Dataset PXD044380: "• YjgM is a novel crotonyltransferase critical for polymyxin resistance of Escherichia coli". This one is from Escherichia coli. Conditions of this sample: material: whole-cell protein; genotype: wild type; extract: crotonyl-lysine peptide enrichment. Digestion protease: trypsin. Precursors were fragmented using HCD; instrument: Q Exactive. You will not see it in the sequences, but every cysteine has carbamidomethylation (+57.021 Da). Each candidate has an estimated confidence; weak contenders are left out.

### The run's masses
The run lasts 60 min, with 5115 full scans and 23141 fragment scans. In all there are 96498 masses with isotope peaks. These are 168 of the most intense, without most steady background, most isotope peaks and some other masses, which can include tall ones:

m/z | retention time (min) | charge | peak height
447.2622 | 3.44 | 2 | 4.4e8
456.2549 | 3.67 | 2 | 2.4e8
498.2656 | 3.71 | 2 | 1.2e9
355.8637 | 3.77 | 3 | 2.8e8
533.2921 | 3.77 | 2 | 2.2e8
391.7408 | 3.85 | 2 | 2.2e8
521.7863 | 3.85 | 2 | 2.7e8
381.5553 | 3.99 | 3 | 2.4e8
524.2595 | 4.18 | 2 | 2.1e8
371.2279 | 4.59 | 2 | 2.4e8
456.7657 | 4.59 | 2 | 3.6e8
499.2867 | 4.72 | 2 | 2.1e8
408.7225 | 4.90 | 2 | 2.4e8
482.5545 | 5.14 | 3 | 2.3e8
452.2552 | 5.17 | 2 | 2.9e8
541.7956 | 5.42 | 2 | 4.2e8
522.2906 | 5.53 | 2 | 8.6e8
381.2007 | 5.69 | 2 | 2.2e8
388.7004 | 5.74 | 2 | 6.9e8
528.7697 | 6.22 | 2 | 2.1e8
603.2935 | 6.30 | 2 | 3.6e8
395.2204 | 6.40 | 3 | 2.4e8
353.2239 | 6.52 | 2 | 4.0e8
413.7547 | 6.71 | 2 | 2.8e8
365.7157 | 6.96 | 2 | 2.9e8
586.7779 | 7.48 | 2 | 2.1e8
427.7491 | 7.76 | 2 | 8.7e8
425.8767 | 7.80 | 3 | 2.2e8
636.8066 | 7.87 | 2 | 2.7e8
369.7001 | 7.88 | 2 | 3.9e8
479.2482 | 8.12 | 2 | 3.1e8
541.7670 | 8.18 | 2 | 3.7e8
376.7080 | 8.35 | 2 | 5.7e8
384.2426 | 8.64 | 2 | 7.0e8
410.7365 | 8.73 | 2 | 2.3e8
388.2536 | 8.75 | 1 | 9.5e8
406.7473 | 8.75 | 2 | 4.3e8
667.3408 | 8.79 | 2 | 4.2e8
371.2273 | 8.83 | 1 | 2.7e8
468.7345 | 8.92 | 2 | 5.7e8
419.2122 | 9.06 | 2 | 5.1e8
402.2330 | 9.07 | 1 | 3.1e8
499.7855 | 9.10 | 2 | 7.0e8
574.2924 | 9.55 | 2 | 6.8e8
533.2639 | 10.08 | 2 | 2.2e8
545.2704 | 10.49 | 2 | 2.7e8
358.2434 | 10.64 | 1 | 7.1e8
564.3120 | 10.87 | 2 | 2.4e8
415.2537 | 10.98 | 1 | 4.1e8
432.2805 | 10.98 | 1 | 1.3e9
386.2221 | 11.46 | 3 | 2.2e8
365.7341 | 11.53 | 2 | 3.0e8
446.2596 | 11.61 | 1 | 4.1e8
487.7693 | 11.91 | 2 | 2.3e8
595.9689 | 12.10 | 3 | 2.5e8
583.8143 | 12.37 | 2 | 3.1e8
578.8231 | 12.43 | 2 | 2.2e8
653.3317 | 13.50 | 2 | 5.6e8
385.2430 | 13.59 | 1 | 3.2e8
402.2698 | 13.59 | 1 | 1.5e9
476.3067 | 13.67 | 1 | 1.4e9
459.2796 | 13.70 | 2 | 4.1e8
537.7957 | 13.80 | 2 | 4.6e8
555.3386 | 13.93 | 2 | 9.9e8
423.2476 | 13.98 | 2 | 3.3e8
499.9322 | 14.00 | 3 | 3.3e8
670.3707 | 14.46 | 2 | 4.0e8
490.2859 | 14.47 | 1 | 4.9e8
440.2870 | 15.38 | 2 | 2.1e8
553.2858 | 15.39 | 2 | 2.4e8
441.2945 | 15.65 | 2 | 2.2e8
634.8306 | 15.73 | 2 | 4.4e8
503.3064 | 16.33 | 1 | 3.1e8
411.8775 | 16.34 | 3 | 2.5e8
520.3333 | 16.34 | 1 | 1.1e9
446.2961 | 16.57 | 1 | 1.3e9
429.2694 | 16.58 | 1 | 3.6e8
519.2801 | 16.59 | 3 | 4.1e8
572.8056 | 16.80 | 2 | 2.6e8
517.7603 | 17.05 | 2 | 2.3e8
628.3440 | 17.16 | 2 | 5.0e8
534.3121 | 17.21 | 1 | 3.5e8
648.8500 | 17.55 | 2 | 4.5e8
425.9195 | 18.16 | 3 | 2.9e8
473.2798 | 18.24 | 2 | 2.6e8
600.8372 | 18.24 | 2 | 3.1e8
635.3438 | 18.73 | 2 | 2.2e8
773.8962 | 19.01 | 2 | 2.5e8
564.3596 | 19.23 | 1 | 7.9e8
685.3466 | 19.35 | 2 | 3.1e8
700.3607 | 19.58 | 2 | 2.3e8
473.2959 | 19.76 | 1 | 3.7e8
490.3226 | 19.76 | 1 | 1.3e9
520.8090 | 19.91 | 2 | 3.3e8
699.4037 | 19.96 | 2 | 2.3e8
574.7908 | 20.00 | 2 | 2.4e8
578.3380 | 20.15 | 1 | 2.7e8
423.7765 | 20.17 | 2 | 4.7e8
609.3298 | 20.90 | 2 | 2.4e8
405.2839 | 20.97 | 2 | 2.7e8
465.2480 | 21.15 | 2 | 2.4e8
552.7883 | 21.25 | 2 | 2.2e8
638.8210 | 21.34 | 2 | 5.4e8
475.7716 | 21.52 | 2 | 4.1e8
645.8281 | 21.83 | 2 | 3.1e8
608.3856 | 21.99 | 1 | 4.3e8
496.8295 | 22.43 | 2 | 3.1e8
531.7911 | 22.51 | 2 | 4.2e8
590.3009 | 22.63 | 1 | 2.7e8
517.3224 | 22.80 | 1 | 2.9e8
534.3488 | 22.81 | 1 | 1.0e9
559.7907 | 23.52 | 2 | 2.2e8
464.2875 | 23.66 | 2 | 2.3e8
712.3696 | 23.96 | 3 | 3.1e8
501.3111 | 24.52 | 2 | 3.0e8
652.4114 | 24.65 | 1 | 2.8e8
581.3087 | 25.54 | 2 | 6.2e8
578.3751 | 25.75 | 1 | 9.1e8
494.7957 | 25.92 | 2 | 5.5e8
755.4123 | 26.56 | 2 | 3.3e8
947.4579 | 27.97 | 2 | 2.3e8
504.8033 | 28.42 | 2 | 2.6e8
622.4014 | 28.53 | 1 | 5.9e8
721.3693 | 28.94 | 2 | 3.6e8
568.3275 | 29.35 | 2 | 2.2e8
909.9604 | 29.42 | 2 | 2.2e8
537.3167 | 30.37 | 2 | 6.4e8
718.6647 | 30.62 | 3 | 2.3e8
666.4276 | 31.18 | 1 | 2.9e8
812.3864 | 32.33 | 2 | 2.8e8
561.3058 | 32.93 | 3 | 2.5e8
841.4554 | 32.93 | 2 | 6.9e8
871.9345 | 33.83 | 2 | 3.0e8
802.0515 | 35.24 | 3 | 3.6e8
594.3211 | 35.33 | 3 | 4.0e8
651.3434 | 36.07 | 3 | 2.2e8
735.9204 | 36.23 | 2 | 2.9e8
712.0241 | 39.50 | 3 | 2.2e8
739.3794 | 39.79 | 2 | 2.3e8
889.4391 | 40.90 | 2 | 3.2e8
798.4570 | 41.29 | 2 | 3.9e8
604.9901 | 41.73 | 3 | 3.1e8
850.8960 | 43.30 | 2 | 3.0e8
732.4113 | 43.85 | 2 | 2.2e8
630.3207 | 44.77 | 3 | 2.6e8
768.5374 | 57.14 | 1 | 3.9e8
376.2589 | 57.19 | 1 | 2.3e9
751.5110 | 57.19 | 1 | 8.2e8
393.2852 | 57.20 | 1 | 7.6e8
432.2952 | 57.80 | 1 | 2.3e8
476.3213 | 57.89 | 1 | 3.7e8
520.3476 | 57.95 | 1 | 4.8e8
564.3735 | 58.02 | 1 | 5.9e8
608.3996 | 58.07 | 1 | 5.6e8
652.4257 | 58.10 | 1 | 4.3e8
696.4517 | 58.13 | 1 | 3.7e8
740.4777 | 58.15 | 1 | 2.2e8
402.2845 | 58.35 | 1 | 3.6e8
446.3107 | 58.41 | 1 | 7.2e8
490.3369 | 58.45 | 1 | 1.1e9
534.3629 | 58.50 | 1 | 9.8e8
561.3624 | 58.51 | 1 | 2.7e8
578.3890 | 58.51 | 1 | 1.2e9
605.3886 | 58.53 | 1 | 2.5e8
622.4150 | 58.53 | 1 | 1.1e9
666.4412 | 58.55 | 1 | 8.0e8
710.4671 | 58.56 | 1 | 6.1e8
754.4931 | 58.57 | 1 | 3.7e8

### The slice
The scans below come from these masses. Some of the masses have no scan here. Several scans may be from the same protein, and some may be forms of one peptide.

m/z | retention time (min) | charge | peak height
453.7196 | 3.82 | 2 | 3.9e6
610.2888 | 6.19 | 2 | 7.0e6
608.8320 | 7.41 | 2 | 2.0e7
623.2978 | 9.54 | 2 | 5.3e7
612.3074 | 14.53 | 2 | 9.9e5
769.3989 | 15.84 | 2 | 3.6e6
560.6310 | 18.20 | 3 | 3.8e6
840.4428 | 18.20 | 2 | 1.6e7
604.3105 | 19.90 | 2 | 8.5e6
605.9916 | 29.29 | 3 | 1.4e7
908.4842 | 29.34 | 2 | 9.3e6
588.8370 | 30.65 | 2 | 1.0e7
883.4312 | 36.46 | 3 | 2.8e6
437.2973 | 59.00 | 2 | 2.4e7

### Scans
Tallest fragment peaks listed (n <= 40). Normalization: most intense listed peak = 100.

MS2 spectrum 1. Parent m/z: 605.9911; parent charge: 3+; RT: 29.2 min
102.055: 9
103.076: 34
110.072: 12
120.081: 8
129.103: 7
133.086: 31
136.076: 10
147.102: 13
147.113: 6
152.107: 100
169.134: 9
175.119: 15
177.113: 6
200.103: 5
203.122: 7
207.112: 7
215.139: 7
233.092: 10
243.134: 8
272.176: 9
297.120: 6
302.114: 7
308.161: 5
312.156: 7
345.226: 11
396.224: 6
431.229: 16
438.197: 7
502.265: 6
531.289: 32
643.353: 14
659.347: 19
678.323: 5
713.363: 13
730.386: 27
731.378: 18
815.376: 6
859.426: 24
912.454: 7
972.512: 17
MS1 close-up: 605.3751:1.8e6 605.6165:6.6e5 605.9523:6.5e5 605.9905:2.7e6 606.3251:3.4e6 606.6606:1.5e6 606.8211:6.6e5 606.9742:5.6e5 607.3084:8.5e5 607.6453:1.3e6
Labelled peaks: y1 = 175.119; y3 = 345.226; y5 = 531.289; y6 = 659.347; y7 = 730.386; y8 = 859.426; y9 = 972.512; b3 = 431.229; b4 = 502.265; b6 = 731.378; b6-H2O = 713.363; a2 = 207.112; internal AQ = 200.103; internal TI = 215.139; internal LE = 243.134; internal K[+68.0262]AQ = 396.224; immonium E = 102.055; immonium Y = 136.076
Peptide call: AYK[+68.0262]AQTILEAQGEVAR
P(correct): 99%

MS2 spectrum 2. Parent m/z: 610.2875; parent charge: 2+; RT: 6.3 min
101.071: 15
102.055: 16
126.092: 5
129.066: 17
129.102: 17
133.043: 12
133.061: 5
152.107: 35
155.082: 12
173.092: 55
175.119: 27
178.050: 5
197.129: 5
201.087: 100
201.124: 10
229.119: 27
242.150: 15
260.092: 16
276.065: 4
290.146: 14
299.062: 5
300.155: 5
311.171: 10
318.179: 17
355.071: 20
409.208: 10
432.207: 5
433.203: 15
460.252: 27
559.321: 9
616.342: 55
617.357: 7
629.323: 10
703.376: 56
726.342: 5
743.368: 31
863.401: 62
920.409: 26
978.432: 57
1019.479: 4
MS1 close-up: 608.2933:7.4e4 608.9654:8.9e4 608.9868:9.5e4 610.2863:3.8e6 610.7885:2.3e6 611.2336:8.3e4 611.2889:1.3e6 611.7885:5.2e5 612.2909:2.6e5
Labelled peaks: y1 = 175.119; y2 = 290.146; y3 = 460.252; y4 = 559.321; y5 = 616.342; y6 = 703.376; y7 = 863.401; y7++ = 432.207; y8 = 978.432; b2 = 129.066; b3 = 242.150; a2 = 101.071; internal LD-CO = 201.124; internal LD = 229.119; internal DC = 276.065; internal ALD = 300.155; immonium K(ac)-NH3 = 126.092; immonium C(cam) = 133.043
Peptide call: GALDCSGVK[+42.0106]DR
P(correct): 90%

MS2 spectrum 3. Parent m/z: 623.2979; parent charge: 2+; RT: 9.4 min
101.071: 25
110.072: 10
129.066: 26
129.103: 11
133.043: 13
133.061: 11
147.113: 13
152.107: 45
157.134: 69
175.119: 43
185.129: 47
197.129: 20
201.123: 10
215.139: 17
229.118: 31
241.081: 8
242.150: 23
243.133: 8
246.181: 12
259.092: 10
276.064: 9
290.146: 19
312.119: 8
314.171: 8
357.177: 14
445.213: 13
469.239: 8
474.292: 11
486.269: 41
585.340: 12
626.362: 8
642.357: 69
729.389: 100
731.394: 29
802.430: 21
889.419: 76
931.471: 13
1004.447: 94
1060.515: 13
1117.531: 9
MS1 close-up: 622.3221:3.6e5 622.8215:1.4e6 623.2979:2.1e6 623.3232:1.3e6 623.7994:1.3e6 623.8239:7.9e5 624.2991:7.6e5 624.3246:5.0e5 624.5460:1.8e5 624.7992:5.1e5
Compared with scan 2, this peptide measures about 26.02 Da heavier. Recurring here: that scan's b2, b3, y1 and y2. Shifted by that mass: that scan's y3 to 486.269, y4 to 585.340, y5 to 642.357, y6 to 729.389, y7 to 889.419.
Labelled peaks: y1 = 175.119; y2 = 290.146; y3 = 486.269; y4 = 585.340; y5 = 642.357; y6 = 729.389; y7 = 889.419; y7++ = 445.213; y8 = 1004.447; y9 = 1117.531; b2 = 129.066; b3 = 242.150; b4 = 357.177; y3-NH3 = 469.239; a2 = 101.071; internal LD-CO = 201.123; internal LD = 229.118; internal DC = 276.064; immonium C(cam) = 133.043
Peptide call: GALDCSGVK[+68.0262]DR
P(correct): 99%
Probably co-isolated: ALEEAGAEVEVK (2+, m/z 622.82): y1 = 147.113; b2 = 185.129; y2 = 246.181; b3 = 314.171; y4 = 474.292; y7 = 731.394; y8 = 802.430; y9 = 931.471; y10 = 1060.515

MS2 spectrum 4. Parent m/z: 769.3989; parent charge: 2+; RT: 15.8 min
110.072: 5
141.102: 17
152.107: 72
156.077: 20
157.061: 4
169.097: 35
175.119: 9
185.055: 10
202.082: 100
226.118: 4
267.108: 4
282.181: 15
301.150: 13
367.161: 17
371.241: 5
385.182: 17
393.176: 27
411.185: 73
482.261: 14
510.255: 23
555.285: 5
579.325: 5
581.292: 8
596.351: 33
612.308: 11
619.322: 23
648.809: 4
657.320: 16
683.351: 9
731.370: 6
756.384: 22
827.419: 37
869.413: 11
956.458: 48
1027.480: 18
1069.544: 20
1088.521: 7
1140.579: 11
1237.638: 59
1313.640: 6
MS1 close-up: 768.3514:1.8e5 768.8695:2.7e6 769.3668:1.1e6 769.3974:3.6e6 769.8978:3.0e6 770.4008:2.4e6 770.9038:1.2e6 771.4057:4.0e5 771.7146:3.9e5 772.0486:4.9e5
Labelled peaks: y1 = 175.119; y2 = 371.241; y4 = 596.351; y5 = 756.384; y6 = 827.419; y7 = 956.458; y8 = 1069.544; y9 = 1140.579; y10 = 1237.638; y10++ = 619.322; b2 = 202.082; b3 = 301.150; y4-NH3 = 579.325; b2-NH3 = 185.055; internal PA-CO = 141.102; internal PA = 169.097; internal PQ = 226.118; internal PAL = 282.181; internal PALEA = 482.261
Peptide call: SNVPALEACPQK[+68.0262]R
P(correct): 90%

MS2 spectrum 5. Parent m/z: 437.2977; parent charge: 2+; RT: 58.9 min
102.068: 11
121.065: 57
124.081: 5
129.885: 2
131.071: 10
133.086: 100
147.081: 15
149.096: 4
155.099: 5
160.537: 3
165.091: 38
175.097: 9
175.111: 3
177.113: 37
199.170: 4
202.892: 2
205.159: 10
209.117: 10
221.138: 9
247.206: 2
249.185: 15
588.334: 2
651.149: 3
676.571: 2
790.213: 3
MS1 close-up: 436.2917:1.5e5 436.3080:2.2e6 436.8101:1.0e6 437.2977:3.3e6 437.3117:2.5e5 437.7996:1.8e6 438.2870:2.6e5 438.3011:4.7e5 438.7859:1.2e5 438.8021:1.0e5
Labelled peaks: no ion series assigned
Peptide call: no reliable match

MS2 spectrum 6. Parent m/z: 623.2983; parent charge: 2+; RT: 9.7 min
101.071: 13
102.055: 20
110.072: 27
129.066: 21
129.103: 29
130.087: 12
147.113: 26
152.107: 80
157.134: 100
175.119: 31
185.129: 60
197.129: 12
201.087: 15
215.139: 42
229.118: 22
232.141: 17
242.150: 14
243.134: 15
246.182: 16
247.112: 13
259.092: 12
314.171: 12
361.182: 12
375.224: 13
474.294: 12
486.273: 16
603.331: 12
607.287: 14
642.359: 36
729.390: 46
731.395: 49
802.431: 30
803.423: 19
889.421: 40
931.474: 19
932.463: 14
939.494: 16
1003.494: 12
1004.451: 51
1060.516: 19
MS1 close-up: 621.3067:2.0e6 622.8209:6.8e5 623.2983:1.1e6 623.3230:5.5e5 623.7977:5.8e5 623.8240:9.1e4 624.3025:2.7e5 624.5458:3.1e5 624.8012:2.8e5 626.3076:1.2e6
The same precursor as scan 3 and at about the same time. Shared peaks include that scan's b2, b3, y1, y3, y5, y6, y7 and y8.
Labelled peaks: y1 = 175.119; y3 = 486.273; y5 = 642.359; y6 = 729.390; y7 = 889.421; y8 = 1004.451; b2 = 129.066; b3 = 242.150; a2 = 101.071
Peptide call: GALDCSGVK[+68.0262]DR
P(correct): 99%
Probably co-isolated: ALEEAGAEVEVK (2+, m/z 622.82): y1 = 147.113; b2 = 185.129; y2 = 246.182; b3 = 314.171; y3 = 375.224; y4 = 474.294; y5 = 603.331; y7 = 731.395; y8 = 802.431; y9 = 931.474; y10 = 1060.516

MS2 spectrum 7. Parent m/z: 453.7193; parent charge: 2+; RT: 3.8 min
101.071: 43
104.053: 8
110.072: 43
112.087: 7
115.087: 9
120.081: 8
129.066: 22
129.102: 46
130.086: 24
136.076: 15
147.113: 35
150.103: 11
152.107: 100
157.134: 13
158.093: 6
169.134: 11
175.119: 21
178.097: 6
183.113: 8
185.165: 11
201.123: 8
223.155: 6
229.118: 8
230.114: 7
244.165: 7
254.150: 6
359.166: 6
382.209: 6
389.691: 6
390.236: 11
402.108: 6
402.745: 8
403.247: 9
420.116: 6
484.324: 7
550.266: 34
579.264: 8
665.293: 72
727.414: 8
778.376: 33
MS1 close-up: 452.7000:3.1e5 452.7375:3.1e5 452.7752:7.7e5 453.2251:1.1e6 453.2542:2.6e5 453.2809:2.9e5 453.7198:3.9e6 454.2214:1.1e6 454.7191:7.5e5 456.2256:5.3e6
Against scan 2, this peptide measures about 313.14 Da lighter. Shared peaks include that scan's b2. Moved by the same mass: scan 2's y3 to 147.113 (y1 here), y6 to 390.236 (y4 here), y7 to 550.266 (y5 here), y8 to 665.293 (y6 here).
Labelled peaks: y1 = 147.113; y4 = 390.236; y5 = 550.266; y6 = 665.293; y7 = 778.376; y7++ = 389.691; b2 = 129.066; y1-H2O = 129.102; y1-NH3 = 130.086; a2 = 101.071; internal DCSG = 420.116
Peptide call: GALDCSGVK
P(correct): 99%

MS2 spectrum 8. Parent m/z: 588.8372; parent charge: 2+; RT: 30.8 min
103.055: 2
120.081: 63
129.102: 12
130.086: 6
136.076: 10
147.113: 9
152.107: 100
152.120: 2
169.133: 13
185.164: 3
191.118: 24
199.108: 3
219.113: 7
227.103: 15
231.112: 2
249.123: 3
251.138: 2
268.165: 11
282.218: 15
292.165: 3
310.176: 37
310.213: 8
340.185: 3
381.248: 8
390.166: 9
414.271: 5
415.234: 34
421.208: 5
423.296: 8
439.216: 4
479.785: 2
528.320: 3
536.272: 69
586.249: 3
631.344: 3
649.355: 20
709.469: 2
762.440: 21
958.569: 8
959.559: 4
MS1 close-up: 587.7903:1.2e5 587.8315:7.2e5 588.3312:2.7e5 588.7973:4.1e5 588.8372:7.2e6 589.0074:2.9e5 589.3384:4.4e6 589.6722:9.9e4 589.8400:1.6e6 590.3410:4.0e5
Labelled peaks: y1 = 147.113; y2 = 310.176; y3 = 439.216; y4 = 536.272; y5 = 649.355; y6 = 762.440; y7 = 958.569; y7++ = 479.785; b2 = 219.113; b3 = 415.234; b4 = 528.320; y1-H2O = 129.102; y1-NH3 = 130.086; y2-H2O = 292.165; y3-H2O = 421.208; y5-H2O = 631.344; a2 = 191.118; internal PE-CO = 199.108; internal PE = 227.103; internal AK[+68.0262] = 268.165; internal K[+68.0262]L-CO = 282.218; internal K[+68.0262]L = 310.213; internal LPE = 340.185; internal AK[+68.0262]L = 381.248; internal PEY = 390.166; internal K[+68.0262]LL = 423.296; immonium F = 120.081; immonium Y = 136.076
Peptide call: FAK[+68.0262]LLPEYK
P(correct): 99%

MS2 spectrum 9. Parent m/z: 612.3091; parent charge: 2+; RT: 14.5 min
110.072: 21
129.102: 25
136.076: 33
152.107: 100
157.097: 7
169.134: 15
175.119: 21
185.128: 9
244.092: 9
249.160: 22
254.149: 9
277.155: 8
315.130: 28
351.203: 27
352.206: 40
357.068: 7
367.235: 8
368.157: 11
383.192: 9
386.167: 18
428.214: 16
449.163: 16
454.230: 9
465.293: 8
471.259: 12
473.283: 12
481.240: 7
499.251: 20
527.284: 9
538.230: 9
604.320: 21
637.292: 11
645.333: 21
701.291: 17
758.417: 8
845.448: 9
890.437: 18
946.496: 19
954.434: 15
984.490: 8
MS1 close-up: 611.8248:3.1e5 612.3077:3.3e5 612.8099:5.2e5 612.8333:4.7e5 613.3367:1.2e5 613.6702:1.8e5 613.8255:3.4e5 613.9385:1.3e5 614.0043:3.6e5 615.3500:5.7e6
Labelled peaks: y1 = 175.119; y4 = 538.230; y5 = 701.291; y7 = 954.434; b2 = 157.097; y5-CH4SO = 637.292; y7-CH4SO = 890.437; a2 = 129.102; immonium Y = 136.076
Peptide call: GVIGK[+68.0262]YTM[+15.9949]DR
P(correct): 99%

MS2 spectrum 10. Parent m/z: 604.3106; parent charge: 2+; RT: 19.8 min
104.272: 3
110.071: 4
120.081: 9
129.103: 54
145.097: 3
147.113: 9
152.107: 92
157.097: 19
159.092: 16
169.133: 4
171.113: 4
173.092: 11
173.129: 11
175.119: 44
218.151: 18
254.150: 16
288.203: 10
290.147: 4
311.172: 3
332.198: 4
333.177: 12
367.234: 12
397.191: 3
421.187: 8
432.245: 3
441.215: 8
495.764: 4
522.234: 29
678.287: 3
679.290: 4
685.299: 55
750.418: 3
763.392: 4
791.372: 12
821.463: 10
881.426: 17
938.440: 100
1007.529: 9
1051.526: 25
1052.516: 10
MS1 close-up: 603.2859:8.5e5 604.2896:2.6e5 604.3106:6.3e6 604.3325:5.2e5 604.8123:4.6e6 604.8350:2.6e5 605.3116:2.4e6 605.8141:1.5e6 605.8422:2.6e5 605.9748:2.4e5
Against scan 9, the neutral mass is about 16.00 Da lighter. Shared peaks include scan 9's b2 and y1. Shifted by that mass: scan 9's y4 to 522.234, y5 to 685.299, y7 to 938.440.
Labelled peaks: y1 = 175.119; y2 = 290.147; y3 = 421.187; y4 = 522.234; y5 = 685.299; y6 = 881.426; y6++ = 441.215; y7 = 938.440; y8 = 1051.526; b2 = 157.097; a2 = 129.103; internal IG = 171.113; internal GK[+68.0262] = 254.150; internal IGK[+68.0262] = 367.234
Peptide call: GVIGK[+68.0262]YTMDR
P(correct): 99%

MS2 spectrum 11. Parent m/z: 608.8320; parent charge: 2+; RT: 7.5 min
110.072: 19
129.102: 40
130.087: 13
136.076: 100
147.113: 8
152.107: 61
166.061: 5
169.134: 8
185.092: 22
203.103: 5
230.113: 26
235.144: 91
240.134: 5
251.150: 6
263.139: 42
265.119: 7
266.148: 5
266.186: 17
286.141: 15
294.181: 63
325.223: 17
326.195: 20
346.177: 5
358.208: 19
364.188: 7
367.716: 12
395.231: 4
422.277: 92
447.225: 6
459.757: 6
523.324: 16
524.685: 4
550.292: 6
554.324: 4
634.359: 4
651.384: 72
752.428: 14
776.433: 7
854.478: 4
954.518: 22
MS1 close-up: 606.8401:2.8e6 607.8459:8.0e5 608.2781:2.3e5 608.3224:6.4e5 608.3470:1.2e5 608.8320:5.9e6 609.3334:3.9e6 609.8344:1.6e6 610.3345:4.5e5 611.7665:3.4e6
Labelled peaks: y2 = 230.113; y3 = 358.208; y4 = 554.324; y5 = 651.384; y5++ = 326.195; y6 = 752.428; y8 = 954.518; b2 = 263.139; b3 = 364.188; y5-NH3 = 634.359; y6-H2O++ = 367.716; y9-H2O++ = 550.292; b3-H2O = 346.177; b4-H2O = 447.225; a2 = 235.144; internal TT-H2O = 185.092; internal TT = 203.103; internal YT = 265.119; internal PK[+68.0262]-CO = 266.186; internal PK[+68.0262] = 294.181; internal K[+68.0262]K = 325.223; internal TPK[+68.0262] = 395.231; internal PK[+68.0262]K = 422.277; internal TPK[+68.0262]K = 523.324; immonium Y = 136.076
Peptide call: VYTTTPK[+68.0262]KPN
P(correct): 90%

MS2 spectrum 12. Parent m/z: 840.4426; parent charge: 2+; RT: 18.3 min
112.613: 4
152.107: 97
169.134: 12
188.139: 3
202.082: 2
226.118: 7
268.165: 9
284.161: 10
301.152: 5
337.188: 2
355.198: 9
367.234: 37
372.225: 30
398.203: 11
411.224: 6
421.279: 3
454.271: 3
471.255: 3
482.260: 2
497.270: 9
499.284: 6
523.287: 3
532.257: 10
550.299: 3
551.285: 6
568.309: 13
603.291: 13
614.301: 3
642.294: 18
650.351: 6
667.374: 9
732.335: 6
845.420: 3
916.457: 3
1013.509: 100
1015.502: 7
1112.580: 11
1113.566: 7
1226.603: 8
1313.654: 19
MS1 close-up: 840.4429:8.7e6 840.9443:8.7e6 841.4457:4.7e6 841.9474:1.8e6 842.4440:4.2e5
Labelled peaks: y3 = 372.225; y4 = 532.257; y5 = 603.291; y6 = 732.335; y7 = 845.420; y8 = 916.457; y9 = 1013.509; y10 = 1112.580; y12 = 1313.654; b3 = 367.234; b4 = 454.271; b5 = 568.309; b6 = 667.374; y3-NH3 = 355.198; b5-H2O = 550.299; b5-NH3 = 551.285; b6-NH3 = 650.351; internal SN = 202.082; internal PQ = 226.118; internal AK[+68.0262] = 268.165; internal K[+68.0262]S = 284.161; internal SNV = 301.152; internal K[+68.0262]SN = 398.203; internal PALE = 411.224; internal PALEA = 482.260; internal K[+68.0262]SNV = 497.270; internal PALEAC = 642.294
Peptide call: VAK[+68.0262]SNVPALEACPQK
P(correct): 99%

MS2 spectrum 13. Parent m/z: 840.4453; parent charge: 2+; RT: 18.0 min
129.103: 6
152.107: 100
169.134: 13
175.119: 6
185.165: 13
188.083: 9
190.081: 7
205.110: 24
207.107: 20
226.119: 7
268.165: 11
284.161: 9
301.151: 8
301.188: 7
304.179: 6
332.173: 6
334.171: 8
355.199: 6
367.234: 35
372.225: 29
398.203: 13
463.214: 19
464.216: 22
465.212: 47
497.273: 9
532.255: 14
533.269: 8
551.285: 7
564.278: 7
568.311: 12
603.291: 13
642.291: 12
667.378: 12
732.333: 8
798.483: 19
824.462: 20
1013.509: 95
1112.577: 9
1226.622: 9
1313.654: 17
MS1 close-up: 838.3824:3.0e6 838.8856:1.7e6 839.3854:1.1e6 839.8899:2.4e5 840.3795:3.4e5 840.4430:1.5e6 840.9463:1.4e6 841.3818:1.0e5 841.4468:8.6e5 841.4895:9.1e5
The same precursor as scan 12 and at about the same time. The peaks in common include scan 12's b6, y3, y4, y5, y6, y9, y10 and y12.
Labelled peaks: y3 = 372.225; y4 = 532.255; y5 = 603.291; y6 = 732.333; y9 = 1013.509; y10 = 1112.577; y11 = 1226.622; y12 = 1313.654; b3 = 367.234; b5 = 568.311; b6 = 667.378; y1-H2O = 129.103; y3-NH3 = 355.199; b5-NH3 = 551.285; internal VPA = 268.165; internal SNV = 301.151; internal K[+68.0262]SN = 398.203; internal K[+68.0262]SNV = 497.273; internal PALEAC = 642.291
Peptide call: VAK[+68.0262]SNVPALEACPQK
P(correct): 99%

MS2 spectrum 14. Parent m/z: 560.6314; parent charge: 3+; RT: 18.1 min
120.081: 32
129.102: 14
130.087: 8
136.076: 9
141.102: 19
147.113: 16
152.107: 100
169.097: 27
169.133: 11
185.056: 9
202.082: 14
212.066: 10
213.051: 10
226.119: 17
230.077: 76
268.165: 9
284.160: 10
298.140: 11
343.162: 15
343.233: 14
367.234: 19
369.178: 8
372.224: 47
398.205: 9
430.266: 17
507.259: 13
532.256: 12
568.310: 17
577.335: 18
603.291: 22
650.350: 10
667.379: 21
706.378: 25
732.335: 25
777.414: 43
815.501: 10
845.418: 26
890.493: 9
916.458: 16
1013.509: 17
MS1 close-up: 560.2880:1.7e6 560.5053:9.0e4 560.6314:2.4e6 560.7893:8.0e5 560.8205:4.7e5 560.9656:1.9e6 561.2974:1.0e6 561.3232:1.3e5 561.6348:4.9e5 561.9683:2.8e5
Same neutral mass as scan 12, at another charge and at about the same time. The peaks in common include scan 12's b6, y3, y4, y5, y6, y7, y8 and y9.
Labelled peaks: y1 = 147.113; y3 = 372.224; y4 = 532.256; y5 = 603.291; y6 = 732.335; y7 = 845.418; y8 = 916.458; y9 = 1013.509; y9++ = 507.259; b3 = 367.234; b5 = 568.310; b6 = 667.379; y1-H2O = 129.102; y1-NH3 = 130.087; b6-NH3 = 650.350; internal VPA = 268.165; internal K[+68.0262]SN = 398.205
Peptide call: VAK[+68.0262]SNVPALEACPQK
P(correct): 99%

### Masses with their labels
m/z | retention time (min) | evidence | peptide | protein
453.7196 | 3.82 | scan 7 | GALDCSGVK | rpsL
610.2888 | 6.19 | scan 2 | GALDCSGVK[+42.0106]DR | rpsL
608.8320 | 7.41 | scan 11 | VYTTTPK[+68.0262]KPN | rpsL
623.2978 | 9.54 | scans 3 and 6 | GALDCSGVK[+68.0262]DR | rpsL
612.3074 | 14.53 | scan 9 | GVIGK[+68.0262]YTM[+15.9949]DR | hflK
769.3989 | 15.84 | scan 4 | SNVPALEACPQK[+68.0262]R | rpsL
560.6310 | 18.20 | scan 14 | VAK[+68.0262]SNVPALEACPQK | rpsL
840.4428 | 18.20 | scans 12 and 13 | VAK[+68.0262]SNVPALEACPQK | rpsL
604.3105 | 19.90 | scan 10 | GVIGK[+68.0262]YTMDR | hflK
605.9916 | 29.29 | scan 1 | AYK[+68.0262]AQTILEAQGEVAR | hflK
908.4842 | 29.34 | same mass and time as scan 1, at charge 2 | AYK[+68.0262]AQTILEAQGEVAR | hflK
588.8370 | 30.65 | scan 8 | FAK[+68.0262]LLPEYK | hflK
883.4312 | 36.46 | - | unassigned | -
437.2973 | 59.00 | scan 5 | unassigned | -

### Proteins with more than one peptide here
- Scans 1, 8, 9 and 10: 3 peptides of Protein HflK (hflK, P0ABC8). These scans cover residues 194-203 and 292-316 of its 419 residues.
- Scans 2, 3, 4, 6, 7, 11, 12, 13 and 14: 5 peptides of Small ribosomal subunit protein uS12 (rpsL, P0A7S5). These scans cover residues 16-31, 37-46 and 100-110 of its 124 residues.